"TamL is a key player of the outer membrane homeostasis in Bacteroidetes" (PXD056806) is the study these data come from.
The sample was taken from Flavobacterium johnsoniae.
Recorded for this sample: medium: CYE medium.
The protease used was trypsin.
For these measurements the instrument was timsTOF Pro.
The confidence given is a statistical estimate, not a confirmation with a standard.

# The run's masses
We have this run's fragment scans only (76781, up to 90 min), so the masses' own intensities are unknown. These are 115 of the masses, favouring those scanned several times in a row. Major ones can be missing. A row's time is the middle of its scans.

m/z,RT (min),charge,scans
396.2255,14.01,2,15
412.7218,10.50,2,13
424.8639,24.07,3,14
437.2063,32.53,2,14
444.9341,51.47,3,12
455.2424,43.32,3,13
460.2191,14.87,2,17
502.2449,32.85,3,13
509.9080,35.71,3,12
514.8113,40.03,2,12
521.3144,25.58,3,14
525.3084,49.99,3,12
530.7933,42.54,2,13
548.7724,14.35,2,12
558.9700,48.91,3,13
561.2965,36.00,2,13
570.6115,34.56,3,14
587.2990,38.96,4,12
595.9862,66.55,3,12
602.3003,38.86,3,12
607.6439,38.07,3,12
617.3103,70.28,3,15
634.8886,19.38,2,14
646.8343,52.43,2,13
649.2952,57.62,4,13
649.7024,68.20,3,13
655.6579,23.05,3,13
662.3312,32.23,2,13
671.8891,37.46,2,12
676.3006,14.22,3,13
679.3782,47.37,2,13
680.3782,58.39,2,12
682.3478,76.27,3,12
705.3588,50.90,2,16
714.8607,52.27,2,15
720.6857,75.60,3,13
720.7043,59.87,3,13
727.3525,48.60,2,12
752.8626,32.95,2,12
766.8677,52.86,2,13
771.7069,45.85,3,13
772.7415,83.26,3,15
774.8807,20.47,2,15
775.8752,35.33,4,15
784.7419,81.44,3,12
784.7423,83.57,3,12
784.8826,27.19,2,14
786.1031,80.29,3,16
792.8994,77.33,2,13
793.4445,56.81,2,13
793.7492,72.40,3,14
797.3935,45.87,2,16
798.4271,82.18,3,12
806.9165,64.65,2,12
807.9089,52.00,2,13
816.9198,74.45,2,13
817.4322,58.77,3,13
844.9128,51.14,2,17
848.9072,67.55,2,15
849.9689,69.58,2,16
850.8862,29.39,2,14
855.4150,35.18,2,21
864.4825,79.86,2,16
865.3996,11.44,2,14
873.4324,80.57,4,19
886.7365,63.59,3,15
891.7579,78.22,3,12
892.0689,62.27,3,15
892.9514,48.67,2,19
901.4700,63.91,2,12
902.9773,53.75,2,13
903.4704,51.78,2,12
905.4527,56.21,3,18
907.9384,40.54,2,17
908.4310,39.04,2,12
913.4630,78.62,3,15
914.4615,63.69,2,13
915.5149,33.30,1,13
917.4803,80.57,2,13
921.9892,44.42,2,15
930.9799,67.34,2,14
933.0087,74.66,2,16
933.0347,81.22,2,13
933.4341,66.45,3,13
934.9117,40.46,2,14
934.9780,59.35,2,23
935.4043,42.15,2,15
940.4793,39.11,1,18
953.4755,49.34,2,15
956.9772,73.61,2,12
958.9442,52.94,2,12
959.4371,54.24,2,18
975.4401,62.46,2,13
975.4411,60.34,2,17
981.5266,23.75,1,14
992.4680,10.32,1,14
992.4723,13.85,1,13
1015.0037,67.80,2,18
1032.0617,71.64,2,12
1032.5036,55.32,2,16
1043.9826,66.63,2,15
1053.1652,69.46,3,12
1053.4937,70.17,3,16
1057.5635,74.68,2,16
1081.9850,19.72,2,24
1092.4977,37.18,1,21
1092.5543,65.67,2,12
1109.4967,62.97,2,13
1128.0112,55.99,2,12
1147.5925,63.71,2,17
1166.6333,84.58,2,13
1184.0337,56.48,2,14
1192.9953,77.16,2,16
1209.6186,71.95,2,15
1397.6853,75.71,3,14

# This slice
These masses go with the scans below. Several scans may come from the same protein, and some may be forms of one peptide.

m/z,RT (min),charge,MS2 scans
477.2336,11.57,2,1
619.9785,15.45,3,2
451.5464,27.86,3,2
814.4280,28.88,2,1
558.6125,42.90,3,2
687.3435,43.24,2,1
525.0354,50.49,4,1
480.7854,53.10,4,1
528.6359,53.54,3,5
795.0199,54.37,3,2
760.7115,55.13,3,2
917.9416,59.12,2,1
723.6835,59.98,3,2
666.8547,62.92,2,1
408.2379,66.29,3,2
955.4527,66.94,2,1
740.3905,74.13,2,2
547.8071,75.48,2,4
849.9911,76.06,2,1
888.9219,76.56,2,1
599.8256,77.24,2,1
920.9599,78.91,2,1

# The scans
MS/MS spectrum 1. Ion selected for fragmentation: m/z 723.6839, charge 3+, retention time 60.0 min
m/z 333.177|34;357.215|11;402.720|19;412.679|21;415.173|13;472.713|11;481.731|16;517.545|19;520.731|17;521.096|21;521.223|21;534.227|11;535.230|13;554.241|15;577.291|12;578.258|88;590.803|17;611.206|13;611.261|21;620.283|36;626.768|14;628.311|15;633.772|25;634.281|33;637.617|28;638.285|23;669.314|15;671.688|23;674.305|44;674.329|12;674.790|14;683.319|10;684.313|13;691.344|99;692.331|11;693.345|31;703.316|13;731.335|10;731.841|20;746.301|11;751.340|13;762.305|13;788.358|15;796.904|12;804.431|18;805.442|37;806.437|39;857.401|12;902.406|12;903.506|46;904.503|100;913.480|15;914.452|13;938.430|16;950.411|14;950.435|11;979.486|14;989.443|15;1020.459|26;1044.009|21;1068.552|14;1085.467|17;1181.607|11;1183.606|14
Top hit: MKDADINNSNYVILNMGEK
How sure: 99%
From: PrcB C-terminal (SAMN05444388_10249, A0A1M6XRW0)
Peak annotations:
y3+ 333.18
y7++ 402.72
y5+ 578.26
y10++ 590.80
b11++ 633.77
b12-H2O++ 674.31
b6+ 674.33
b12-NH3++ 674.79
b12++ 683.32
y6+ 691.34
b13-NH3++ 731.34
b7+ 788.36
y7+ 804.43
b8+ 902.41
y8+ 903.51
b17-H2O++ 938.43
b9+ 989.44
b10-H2O+ 1085.47

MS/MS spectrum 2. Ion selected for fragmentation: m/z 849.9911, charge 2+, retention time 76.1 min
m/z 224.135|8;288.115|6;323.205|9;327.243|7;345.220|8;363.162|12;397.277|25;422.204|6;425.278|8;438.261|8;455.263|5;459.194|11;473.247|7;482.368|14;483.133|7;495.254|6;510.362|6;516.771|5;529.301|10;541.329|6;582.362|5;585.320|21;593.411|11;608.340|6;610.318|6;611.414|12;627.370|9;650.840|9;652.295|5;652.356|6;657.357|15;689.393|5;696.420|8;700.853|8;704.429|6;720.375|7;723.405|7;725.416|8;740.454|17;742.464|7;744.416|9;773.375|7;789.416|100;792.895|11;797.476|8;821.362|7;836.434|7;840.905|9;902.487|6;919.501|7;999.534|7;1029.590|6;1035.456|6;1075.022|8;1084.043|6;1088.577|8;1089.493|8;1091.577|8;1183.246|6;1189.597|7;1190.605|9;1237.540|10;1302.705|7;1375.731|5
Top hit: VIIAITEGIPVADM[Oxidation]IK
How sure: 90%
From: Succinate--CoA ligase [ADP-forming] subunit alpha (sucD, A5FFV4)
Peak annotations:
b4+ 397.28
a5+ 482.37
b5+ 510.36
y5-CH4SO+ 529.30
b6-H2O+ 593.41
b6+ 611.41
y7-CH4SO+ 725.42
b7+ 740.45
y7+ 789.42
b8+ 797.48
y8+ 902.49
y10+ 1088.58
y11+ 1189.60
y11+ isotope 1190.61
y12+ 1302.71

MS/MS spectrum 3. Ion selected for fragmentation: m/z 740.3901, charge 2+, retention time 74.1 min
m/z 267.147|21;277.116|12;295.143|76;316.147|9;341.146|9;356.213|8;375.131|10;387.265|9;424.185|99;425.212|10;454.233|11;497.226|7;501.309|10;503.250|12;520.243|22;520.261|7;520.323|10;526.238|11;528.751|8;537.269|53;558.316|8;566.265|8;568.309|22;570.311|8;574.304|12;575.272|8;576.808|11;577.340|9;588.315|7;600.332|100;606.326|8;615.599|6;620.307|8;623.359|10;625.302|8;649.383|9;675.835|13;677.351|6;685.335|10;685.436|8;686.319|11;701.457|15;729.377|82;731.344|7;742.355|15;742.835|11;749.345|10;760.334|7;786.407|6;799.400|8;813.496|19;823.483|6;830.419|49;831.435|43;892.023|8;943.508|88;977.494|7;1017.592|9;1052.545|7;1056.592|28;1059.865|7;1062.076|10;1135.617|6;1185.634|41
Top hit: FFEILTEPNEIK
How sure: 99%
From: PrcB C-terminal (SAMN05444388_10249, A0A1M6XRW0)
Peak annotations:
a2+ 267.15
FE internal 277.12
b2+ 295.14
EPN internal 341.15
b3+ 424.19
b4+ 537.27
y5+ 600.33
y6+ 729.38
y7+ 830.42
y8+ 943.51
b8+ 977.49
y9+ 1056.59
y10+ 1185.63

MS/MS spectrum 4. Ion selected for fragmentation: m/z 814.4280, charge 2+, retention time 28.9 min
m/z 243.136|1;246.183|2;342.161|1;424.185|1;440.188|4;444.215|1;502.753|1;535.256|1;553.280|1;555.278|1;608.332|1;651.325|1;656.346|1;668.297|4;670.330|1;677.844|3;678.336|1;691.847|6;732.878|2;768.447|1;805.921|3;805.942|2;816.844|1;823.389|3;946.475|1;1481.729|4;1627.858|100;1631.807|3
Top hit: GGTSHLDRPVFNTVK
How sure: 90%
From: Succinate--CoA ligase [ADP-forming] subunit alpha (sucD, A5FFV4)
Peak annotations:
y2+ 246.18
b5+ 440.19
b6-H2O+ 535.26
b6+ 553.28
y5+ 608.33
b7+ 668.30
b13++ 691.85
b14-NH3++ 732.88
prec-NH3++ 805.92
b14+ 1481.73
prec+ 1627.86

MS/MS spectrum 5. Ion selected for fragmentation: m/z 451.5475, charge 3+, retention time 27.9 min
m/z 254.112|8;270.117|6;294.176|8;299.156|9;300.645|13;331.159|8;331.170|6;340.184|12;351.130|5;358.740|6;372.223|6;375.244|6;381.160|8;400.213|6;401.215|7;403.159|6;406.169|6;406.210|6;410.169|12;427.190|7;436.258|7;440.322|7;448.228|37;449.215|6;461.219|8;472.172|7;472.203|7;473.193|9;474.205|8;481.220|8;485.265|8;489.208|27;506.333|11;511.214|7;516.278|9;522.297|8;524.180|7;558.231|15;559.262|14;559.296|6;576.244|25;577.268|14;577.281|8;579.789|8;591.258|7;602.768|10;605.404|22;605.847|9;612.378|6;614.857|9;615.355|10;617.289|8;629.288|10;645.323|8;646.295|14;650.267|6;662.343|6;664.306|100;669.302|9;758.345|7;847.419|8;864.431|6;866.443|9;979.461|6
Top hit: MNKDSISEWSR
How sure: 99%
From: DUF2911 domain-containing protein (SAMN05444388_11577, A0A1M5V0K1)
Peak annotations:
KDS internal 331.16
SEW internal 403.16
y3+ 448.23
a4+ 461.22
y8-H2O++ 481.22
b4+ 489.21
b5-H2O+ 558.23
y4-H2O+ 559.26
b5+ 576.24
y4+ 577.27
y5-H2O+ 646.30
y5+ 664.31
b7-H2O+ 758.35
y7+ 864.43
y8+ 979.46

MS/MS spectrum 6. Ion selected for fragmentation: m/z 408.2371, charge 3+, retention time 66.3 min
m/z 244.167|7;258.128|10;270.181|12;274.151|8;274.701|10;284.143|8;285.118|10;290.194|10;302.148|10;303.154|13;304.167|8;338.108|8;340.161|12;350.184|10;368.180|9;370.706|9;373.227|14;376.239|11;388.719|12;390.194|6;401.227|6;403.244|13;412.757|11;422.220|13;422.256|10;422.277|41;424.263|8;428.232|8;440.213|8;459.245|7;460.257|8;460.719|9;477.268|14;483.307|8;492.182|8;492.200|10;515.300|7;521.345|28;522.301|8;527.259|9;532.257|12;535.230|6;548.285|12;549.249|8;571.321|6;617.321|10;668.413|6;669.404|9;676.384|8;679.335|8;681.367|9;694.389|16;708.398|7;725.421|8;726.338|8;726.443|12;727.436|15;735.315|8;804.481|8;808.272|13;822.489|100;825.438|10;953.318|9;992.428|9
Top hit: VGIMPGFVFKK
How sure: 99%
From: Succinate--CoA ligase [ADP-forming] subunit alpha (sucD, A5FFV4)
Peak annotations:
b3+ 270.18
PGF internal 302.15
GFV internal 304.17
y3+ 422.28
y8++ 477.27
y4+ 521.35
PGFVF internal 548.29
y5+ 668.41
PGFVFK internal 676.38
y7+ 822.49

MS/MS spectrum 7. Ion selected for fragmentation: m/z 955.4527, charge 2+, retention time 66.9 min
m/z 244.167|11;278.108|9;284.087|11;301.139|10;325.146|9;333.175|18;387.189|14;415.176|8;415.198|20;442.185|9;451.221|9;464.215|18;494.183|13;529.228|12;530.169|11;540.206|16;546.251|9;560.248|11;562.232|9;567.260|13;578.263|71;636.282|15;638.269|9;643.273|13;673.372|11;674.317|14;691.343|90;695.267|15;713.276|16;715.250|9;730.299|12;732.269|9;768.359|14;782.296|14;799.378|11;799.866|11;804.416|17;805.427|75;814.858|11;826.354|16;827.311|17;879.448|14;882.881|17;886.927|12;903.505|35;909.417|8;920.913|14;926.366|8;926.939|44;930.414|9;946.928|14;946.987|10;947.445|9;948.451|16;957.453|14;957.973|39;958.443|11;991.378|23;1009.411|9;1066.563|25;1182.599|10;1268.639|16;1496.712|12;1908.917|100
Against scan 1, this peptide measures about 259.14 Da lighter. Shared peaks include that scan's y3+, y5+, y6+, y7+ and y8+. Moved by the same mass: that scan's b7+ to 529.23 (b5+ here), b8+ to 643.27 (b6+ here), b9+ to 730.30 (b7+ here).
Top hit: DADINNSNYVILNMGEK
How sure: 99%
From: PrcB C-terminal (SAMN05444388_10249, A0A1M6XRW0)
Peak annotations:
b3-H2O+ 284.09
y3+ 333.18
a4+ 387.19
b4+ 415.18
y4+ 464.22
b5+ 529.23
y5-H2O+ 560.25
y5+ 578.26
b6+ 643.27
y6-NH3+ 674.32
y6+ 691.34
b7-NH3+ 713.28
b7+ 730.30
y7+ 804.42
b8-NH3+ 827.31
y8+ 903.51
prec-NH3++ 946.93
y9+ 1066.56

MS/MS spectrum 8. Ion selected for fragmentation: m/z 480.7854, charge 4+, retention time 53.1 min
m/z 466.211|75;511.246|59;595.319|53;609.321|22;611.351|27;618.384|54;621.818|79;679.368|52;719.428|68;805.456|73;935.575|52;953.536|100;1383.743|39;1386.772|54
Top hit: VVLKPSELTPHTSSIIAK
How sure: 60%
From: Aldehyde dehydrogenase (SAMN05444388_102244, A0A1M6XF34), if the peptide is right
Peak annotations:
y6+ 618.38
y7+ 719.43
y9+ 953.54
y13+ 1383.74

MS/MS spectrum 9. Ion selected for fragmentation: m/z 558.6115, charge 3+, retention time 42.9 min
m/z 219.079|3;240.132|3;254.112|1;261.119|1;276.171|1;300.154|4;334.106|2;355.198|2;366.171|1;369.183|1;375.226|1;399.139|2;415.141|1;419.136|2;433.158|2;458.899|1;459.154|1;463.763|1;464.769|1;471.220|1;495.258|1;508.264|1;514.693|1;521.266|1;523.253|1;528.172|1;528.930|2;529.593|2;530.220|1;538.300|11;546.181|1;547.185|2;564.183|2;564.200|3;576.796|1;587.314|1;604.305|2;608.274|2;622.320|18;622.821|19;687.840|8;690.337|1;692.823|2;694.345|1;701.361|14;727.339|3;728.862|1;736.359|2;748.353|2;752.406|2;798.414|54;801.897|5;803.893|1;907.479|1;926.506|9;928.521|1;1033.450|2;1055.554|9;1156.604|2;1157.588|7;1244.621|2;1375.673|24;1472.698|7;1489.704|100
Top hit: ALDMSTEKPYYVTR
How sure: 99%
From: DUF2911 domain-containing protein (SAMN05444388_11577, A0A1M5V0K1)
Peak annotations:
MS internal 219.08
y2+ 276.17
b3+ 300.15
DMS internal 334.11
EKP internal 355.20
y11+++ 458.90
y7++ 463.76
y4-NH3+ 521.27
PYYV internal 523.25
y4+ 538.30
y10++ 622.32
y10++ isotope 622.82
y11++ 687.84
y5+ 701.36
y12-H2O++ 736.36
y6+ 798.41
y13++ 801.90
y7+ 926.51
y8+ 1055.55
y9+ 1156.60
y12+ 1489.70

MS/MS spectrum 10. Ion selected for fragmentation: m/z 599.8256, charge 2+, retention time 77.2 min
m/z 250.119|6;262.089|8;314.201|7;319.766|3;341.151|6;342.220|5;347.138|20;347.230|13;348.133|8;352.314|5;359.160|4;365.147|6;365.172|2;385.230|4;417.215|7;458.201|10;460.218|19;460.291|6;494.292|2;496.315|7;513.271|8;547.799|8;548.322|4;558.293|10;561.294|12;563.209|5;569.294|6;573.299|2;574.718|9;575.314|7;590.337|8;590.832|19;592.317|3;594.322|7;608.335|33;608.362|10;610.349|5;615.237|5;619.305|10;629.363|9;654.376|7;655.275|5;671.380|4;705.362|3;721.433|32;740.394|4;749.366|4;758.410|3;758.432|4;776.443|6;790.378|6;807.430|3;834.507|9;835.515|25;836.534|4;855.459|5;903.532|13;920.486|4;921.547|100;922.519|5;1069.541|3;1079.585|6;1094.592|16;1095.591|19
Top hit: NYSLLNFLSK
How sure: 99%
From: Vitamin K epoxide reductase domain-containing protein (Fjoh_1294, A5FKE9)
Peak annotations:
a2+ 250.12
b3-H2O+ 347.14
y3+ 347.23
b3+ 365.15
b4-H2O+ 460.22
y4+ 494.29
b5-H2O+ 573.30
y5-H2O+ 590.34
prec-H2O++ 590.83
y5+ 608.34
b6+ 705.36
y6+ 721.43
y7+ 834.51
y8-H2O+ 903.53
y8+ 921.55

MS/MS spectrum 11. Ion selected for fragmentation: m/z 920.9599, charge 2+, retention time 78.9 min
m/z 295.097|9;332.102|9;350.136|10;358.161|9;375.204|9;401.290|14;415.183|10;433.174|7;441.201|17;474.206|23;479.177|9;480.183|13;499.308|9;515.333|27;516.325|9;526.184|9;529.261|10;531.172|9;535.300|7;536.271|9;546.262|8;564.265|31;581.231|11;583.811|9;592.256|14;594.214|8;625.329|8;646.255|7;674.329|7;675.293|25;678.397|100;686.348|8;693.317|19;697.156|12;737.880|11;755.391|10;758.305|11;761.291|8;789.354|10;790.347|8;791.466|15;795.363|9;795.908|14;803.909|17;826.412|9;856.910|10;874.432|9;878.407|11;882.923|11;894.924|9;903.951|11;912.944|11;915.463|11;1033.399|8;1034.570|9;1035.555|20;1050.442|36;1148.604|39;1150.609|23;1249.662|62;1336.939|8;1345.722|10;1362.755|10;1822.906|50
Top hit: SFDELTNNELYNLLR
How sure: 99%
From: ElaA protein (SAMN05444388_104287, A0A1M5MTH6)
Peak annotations:
b3+ 350.14
DEL internal 358.16
y3+ 401.29
b4+ 479.18
y4+ 515.33
a5+ 564.27
b5+ 592.26
y10++ 625.33
b6-H2O+ 675.29
y5+ 678.40
b6+ 693.32
y12-NH3++ 737.88
b7-H2O+ 789.35
y6+ 791.47
y13++ 803.91
b9-NH3+ 1033.40
y8+ 1034.57
b9+ 1050.44
y9+ 1148.60
y10+ 1249.66
y11-NH3+ 1345.72
y11+ 1362.76

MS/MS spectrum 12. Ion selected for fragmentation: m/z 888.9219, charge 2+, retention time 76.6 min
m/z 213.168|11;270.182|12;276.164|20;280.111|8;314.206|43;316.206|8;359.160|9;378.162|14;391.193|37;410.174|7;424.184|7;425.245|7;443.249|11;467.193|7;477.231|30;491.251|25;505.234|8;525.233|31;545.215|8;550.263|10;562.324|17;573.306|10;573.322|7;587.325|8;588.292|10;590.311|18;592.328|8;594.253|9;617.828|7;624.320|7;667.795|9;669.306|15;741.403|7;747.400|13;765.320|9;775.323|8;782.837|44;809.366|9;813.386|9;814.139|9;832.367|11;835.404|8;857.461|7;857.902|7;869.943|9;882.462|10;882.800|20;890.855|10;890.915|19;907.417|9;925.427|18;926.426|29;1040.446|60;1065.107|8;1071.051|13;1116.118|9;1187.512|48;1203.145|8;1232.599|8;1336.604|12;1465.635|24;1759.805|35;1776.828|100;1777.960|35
Top hit: LVTEFFDNC[Carbamidomethyl]FIDTR
How sure: 99%
From: Helix-turn-helix-domain containing protein, AraC type (Fjoh_3954, A5FCV9)
Peak annotations:
y2+ 276.16
b3+ 314.21
TEF internal 378.16
y3+ 391.19
EFF internal 424.18
b4-H2O+ 425.25
b4+ 443.25
VTEF internal 477.23
TEFF internal 525.23
a5+ 562.32
b5+ 590.31
y9++ 594.25
y10++ 667.80
y12++ 782.84
y13++ 832.37
y7-H2O+ 907.42
y7+ 925.43
y8+ 1040.45
y9+ 1187.51
prec+ 1776.83

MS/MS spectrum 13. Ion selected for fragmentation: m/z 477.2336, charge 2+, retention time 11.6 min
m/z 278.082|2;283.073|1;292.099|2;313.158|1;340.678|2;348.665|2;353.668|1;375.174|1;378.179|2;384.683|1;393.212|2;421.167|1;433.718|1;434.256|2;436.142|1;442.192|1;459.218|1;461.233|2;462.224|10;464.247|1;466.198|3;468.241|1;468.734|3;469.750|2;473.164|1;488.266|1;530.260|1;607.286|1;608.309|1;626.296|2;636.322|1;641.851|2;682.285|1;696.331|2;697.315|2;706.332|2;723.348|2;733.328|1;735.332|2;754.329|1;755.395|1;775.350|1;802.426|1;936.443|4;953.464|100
Top hit: no confident match

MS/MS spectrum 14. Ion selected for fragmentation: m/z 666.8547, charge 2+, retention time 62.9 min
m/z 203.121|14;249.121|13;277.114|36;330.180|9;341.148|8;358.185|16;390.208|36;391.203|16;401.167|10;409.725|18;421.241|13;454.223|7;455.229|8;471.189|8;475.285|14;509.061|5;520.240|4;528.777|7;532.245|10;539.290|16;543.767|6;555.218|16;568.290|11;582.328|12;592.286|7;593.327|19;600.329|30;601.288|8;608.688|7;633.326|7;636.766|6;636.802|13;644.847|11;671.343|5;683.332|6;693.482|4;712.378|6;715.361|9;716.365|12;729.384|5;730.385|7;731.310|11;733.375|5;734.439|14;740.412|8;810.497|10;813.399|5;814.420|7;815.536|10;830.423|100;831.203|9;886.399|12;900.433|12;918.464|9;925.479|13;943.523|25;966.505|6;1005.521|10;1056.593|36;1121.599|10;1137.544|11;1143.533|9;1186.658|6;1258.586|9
Against scan 3, this peptide measures about 147.07 Da lighter. The peaks in common include scan 3's y5+, y6+, y8+ and y9+. Shifted by that mass: scan 3's b3+ to 277.11 (b2+ here), b4+ to 390.21 (b3+ here), b8+ to 830.42 (b7+ here).
Top hit: FEILTEPNEIK
How sure: 99%
From: PrcB C-terminal (SAMN05444388_10249, A0A1M6XRW0)
Peak annotations:
a2+ 249.12
b2+ 277.11
b3+ 390.21
y5-H2O+ 582.33
y10++ 593.33
y5+ 600.33
b6-H2O+ 715.36
y6+ 729.38
b6+ 733.38
y7-NH3+ 813.40
b7+ 830.42
y8+ 943.52
y9+ 1056.59

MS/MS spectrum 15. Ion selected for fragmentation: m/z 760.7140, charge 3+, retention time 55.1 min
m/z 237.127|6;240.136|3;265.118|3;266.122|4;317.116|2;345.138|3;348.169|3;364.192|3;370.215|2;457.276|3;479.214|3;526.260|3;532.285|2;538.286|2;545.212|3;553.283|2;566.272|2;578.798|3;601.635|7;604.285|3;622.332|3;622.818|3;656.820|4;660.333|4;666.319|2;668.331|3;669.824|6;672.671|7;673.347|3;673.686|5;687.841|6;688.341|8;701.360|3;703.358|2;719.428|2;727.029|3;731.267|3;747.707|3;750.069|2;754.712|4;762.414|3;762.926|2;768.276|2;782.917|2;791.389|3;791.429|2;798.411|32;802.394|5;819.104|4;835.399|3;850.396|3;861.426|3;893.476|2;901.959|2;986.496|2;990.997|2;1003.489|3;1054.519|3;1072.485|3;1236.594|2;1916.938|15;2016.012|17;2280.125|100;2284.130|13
Relative to scan 9, this peptide measures about 606.31 Da heavier. Recurring here: scan 9's y5+, y6+ and y11++.
Top hit: TYVDKALDMSTEKPYYVTR
How sure: 99%
From: DUF2911 domain-containing protein (SAMN05444388_11577, A0A1M5V0K1)
Peak annotations:
a2+ 237.13
b2+ 265.12
b3+ 364.19
b4+ 479.21
y9++ 578.80
b11-H2O++ 604.29
b6-H2O+ 660.33
y17+++ 672.67
y11++ 687.84
y11++ isotope 688.34
y5+ 701.36
y18+++ 727.03
prec-H2O+++ 754.71
b7+ 791.43
y6+ 798.41
y16+ 1916.94
y17+ 2016.01
prec+ 2280.13

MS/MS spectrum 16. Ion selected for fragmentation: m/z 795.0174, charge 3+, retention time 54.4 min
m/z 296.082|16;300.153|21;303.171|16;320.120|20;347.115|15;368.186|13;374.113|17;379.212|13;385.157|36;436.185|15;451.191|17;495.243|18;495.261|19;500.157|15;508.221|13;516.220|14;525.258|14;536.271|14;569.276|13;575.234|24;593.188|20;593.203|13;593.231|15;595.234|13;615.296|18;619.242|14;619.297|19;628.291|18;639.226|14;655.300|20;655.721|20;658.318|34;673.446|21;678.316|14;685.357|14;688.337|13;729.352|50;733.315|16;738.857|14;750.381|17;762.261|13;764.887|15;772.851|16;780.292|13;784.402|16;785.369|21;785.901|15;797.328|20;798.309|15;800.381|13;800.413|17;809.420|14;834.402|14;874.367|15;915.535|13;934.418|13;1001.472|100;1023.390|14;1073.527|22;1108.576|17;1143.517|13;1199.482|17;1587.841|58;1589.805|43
Top hit: none found

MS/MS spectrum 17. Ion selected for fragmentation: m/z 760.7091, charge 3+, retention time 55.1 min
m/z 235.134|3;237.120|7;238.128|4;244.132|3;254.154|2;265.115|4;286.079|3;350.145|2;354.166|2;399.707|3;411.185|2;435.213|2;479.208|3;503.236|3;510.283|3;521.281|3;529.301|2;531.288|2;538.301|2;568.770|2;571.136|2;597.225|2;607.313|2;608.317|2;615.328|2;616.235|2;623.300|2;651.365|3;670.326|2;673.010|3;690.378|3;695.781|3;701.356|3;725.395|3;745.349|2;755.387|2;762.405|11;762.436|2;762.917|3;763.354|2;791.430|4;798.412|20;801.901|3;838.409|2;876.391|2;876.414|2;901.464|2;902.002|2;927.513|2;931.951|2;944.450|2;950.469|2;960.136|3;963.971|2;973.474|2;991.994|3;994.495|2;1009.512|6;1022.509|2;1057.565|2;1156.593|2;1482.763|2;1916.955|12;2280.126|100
The same precursor as scan 15 and at about the same time. Shared peaks include scan 15's b2+, b4+, b7+, y5+, y6+ and y16+.
Top hit: TYVDKALDMSTEKPYYVTR
How sure: 99%
From: DUF2911 domain-containing protein (SAMN05444388_11577, A0A1M5V0K1)
Peak annotations:
a2+ 237.12
b2+ 265.12
y6++ 399.71
b4+ 479.21
y4-NH3+ 521.28
y4+ 538.30
b5+ 607.31
y5+ 701.36
y12++ 745.35
b7+ 791.43
y6+ 798.41
y13++ 801.90
y15++ 901.46
b16-H2O++ 944.45
y16-NH3++ 950.47
y9+ 1156.59
y16+ 1916.96
prec+ 2280.13

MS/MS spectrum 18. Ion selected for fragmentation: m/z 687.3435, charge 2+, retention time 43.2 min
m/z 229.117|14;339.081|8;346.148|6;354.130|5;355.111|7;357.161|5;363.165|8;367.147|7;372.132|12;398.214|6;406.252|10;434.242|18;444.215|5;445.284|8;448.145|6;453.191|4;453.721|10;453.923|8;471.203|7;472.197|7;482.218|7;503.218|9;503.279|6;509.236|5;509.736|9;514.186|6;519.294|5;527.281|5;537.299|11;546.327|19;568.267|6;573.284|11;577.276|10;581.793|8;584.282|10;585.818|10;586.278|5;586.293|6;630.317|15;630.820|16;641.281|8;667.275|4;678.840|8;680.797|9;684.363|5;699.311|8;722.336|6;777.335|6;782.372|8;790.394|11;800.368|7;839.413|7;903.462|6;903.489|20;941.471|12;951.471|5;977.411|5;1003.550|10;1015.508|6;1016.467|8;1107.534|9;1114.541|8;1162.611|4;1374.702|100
Top hit: NPC[Carbamidomethyl]VIDETANLK
How sure: 99%
From: Aldehyde dehydrogenase (SAMN05444388_102244, A0A1M6XF34)
Peak annotations:
b3-H2O+ 354.13
b3-NH3+ 355.11
PC[Carbamidomethyl]V internal 357.16
b3+ 372.13
y4+ 445.28
b4-H2O+ 453.19
b4+ 471.20
y5+ 546.33
y10-NH3++ 573.28
y10++ 581.79
b5+ 584.28
y11++ 630.32
y11++ isotope 630.82
prec-NH3++ 678.84
b6+ 699.31
y7+ 790.39
y8+ 903.49

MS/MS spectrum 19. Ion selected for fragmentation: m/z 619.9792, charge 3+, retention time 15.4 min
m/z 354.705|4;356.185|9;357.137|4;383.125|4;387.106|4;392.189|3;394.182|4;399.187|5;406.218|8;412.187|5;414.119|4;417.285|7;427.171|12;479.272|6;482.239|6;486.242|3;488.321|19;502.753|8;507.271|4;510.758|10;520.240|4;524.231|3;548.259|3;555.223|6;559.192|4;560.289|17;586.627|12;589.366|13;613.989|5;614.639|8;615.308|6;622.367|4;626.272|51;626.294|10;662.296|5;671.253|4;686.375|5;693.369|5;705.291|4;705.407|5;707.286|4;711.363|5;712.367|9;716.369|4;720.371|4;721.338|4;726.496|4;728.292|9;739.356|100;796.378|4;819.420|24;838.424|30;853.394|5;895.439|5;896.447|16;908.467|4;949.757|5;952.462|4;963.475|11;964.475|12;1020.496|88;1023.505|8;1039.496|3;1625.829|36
Top hit: TMGHAGAIVGGSDDTAAAKK
How sure: 99%
From: Succinate--CoA ligase [ADP-forming] subunit alpha (sucD, A5FFV4)
Peak annotations:
y4+ 417.29
b4+ 427.17
y10++ 482.24
y5+ 488.32
y11++ 510.76
y12++ 560.29
y6+ 589.37
b7+ 626.27
y7-H2O+ 686.38
a8+ 711.36
y16++ 716.37
b8-H2O+ 721.34
b8+ 739.36
y8+ 819.42
b9+ 838.42
b10+ 895.44
b11+ 952.46
y10+ 963.48
y10+ isotope 964.48
y11+ 1020.50
b12+ 1039.50
y18+ 1625.83

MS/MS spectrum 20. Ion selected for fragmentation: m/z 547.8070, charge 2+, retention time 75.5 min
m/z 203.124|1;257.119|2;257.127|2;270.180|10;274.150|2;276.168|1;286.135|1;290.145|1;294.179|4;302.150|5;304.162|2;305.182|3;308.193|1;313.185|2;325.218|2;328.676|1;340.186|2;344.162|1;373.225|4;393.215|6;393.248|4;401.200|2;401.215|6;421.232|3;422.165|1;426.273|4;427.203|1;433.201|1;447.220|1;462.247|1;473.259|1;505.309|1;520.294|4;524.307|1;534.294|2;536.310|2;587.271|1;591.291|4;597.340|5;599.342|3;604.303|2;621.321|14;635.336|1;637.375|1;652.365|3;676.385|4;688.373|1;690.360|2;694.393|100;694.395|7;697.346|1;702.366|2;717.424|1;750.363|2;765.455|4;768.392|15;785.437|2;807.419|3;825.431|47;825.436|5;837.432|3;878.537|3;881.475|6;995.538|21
Compared with scan 6, the neutral mass is about 128.09 Da lighter. The peaks in common include scan 6's b3+. Shifted by that mass: that scan's y3+ to 294.18 (y2+ here), y4+ to 393.25 (y3+ here), y7+ to 694.39 (y6+ here).
Top hit: VGIMPGFVFK
How sure: 99%
From: Succinate--CoA ligase [ADP-forming] subunit alpha (sucD, A5FFV4)
Peak annotations:
b3+ 270.18
y2-H2O+ 276.17
y2+ 294.18
PGF internal 302.15
a4+ 373.23
y3+ 393.25
b4+ 401.22
y5+ 597.34
y6+ 694.39
b7+ 702.37
y7+ 825.43
y9+ 995.54

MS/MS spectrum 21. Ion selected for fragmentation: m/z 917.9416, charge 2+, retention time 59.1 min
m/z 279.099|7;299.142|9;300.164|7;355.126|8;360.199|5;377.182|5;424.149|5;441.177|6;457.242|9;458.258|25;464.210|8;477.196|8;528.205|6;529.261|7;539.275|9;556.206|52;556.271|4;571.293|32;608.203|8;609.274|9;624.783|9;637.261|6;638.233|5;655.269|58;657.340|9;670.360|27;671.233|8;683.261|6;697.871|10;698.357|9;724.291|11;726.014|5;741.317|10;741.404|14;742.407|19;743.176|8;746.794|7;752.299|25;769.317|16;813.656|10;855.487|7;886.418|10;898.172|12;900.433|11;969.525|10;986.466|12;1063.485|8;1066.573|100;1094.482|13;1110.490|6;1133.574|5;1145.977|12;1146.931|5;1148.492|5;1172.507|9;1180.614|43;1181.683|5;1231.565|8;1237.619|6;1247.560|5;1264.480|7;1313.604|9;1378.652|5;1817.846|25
Top hit: DYYNVNPDLAVNPANR
How sure: 99%
From: Candidate alpha-glycosidase Glycoside hydrolase family 13 (Fjoh_2593, A5FGP4)
Peak annotations:
b2+ 279.10
y3+ 360.20
YNV internal 377.18
b3-H2O+ 424.15
YYN internal 441.18
b4+ 556.21
y5+ 571.29
b5-H2O+ 637.26
b5-NH3+ 638.23
b5+ 655.27
y6+ 670.36
y7+ 741.40
b6-NH3+ 752.30
b6+ 769.32
y9+ 969.53
y10+ 1066.57
b9+ 1094.48
b10-NH3+ 1148.49
y11+ 1180.61
b11-NH3+ 1247.56
b12+ 1378.65

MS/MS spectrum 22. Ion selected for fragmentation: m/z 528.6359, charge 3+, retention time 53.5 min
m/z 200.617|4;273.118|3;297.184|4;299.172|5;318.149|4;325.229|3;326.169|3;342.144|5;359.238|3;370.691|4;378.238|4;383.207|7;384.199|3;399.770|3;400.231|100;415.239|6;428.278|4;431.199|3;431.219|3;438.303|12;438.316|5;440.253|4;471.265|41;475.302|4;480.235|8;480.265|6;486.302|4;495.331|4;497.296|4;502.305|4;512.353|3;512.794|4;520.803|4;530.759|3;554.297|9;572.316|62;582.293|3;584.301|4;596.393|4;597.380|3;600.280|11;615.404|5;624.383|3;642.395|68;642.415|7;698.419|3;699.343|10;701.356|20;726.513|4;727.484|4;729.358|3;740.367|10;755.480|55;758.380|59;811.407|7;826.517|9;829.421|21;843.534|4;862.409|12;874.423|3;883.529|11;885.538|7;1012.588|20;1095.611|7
Top hit: KPVIGFIAGETAPAGR
How sure: 99%
From: Succinate--CoA ligase [ADP-forming] subunit alpha (sucD, A5FFV4)
Peak annotations:
y4++ 200.62
b3+ 325.23
y8-H2O++ 370.69
b7++ 378.24
y4-NH3+ 383.21
y4+ 400.23
b4+ 438.30
y5+ 471.27
b5+ 495.33
y6-H2O+ 554.30
y6+ 572.32
b6-H2O+ 624.38
b6+ 642.40
y7+ 701.36
a7+ 727.48
y8-H2O+ 740.37
b7+ 755.48
y8+ 758.38
y9-H2O+ 811.41
b8+ 826.52
y9+ 829.42
b9+ 883.53
b10+ 1012.59
b11-H2O+ 1095.61

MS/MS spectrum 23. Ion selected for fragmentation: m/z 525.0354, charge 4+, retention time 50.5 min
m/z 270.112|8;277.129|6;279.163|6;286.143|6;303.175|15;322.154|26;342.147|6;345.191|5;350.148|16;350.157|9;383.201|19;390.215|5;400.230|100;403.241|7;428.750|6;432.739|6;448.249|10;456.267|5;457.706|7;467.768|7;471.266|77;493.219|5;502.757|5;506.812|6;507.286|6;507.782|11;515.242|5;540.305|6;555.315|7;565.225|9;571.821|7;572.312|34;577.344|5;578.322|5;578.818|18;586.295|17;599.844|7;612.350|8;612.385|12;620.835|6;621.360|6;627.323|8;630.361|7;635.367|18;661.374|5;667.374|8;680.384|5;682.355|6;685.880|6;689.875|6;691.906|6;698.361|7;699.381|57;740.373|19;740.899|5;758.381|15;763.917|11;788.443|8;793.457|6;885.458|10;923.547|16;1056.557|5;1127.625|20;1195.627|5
Against scan 22, this peptide measures about 513.23 Da heavier. Shared peaks include that scan's y4+, y5+, y6+ and y8+.
Top hit: ADGNRKPVIGFIAGETAPAGR
How sure: 90%
From: Succinate--CoA ligase [ADP-forming] subunit alpha (sucD, A5FFV4)
Peak annotations:
y3+ 303.18
y4-NH3+ 383.20
y4+ 400.23
GNRK internal 456.27
b9-NH3++ 467.77
y5+ 471.27
y6+ 572.31
b11++ 578.32
b13-H2O++ 661.37
b14-H2O++ 689.88
y8-H2O+ 740.37
y8+ 758.38

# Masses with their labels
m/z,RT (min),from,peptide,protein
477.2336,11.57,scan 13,no label,-
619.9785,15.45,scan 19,TMGHAGAIVGGSDDTAAAKK,sucD
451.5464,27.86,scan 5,MNKDSISEWSR,DUF2911 domain-containing protein (A0A1M5V0K1)
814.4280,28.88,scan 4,GGTSHLDRPVFNTVK,sucD
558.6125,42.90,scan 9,ALDMSTEKPYYVTR,DUF2911 domain-containing protein (A0A1M5V0K1)
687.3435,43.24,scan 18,NPC[Carbamidomethyl]VIDETANLK,Aldehyde dehydrogenase (A0A1M6XF34)
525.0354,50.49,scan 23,ADGNRKPVIGFIAGETAPAGR,sucD
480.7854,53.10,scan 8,VVLKPSELTPHTSSIIAK (uncertain),"Aldehyde dehydrogenase (A0A1M6XF34), if the peptide is right"
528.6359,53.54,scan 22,KPVIGFIAGETAPAGR,sucD
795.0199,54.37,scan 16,no label,-
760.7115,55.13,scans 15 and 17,TYVDKALDMSTEKPYYVTR,DUF2911 domain-containing protein (A0A1M5V0K1)
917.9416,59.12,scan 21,DYYNVNPDLAVNPANR,Candidate alpha-glycosidase Glycoside hydrolase family 13 (A5FGP4)
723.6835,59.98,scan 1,MKDADINNSNYVILNMGEK,PrcB C-terminal (A0A1M6XRW0)
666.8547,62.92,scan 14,FEILTEPNEIK,PrcB C-terminal (A0A1M6XRW0)
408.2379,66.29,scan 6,VGIMPGFVFKK,sucD
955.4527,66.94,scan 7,DADINNSNYVILNMGEK,PrcB C-terminal (A0A1M6XRW0)
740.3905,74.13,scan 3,FFEILTEPNEIK,PrcB C-terminal (A0A1M6XRW0)
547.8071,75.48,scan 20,VGIMPGFVFK,sucD
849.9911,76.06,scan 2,VIIAITEGIPVADM[Oxidation]IK,sucD
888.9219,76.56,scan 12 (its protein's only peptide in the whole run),LVTEFFDNC[Carbamidomethyl]FIDTR,"Helix-turn-helix-domain containing protein, AraC type (A5FCV9) (rests on one peptide)"
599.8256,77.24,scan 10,NYSLLNFLSK,Vitamin K epoxide reductase domain-containing protein (A5FKE9)
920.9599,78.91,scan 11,SFDELTNNELYNLLR,ElaA protein (A0A1M5MTH6)

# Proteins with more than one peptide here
- Scans 1, 3, 7 and 14: 4 peptides of PrcB C-terminal (SAMN05444388_10249, A0A1M6XRW0). These scans cover residues 44-55 and 67-85 of its 141 residues.
- Scans 2, 4, 6, 19, 20, 22 and 23: 7 peptides of Succinate--CoA ligase [ADP-forming] subunit alpha (sucD, A5FFV4). These scans cover residues 44-58, 92-107, 135-145 and 224-264 of its 290 residues.
- Scans 5, 9, 15 and 17: 3 peptides of DUF2911 domain-containing protein (SAMN05444388_11577, A0A1M5V0K1). These scans cover residues 215-233 and 270-280 of its 280 residues.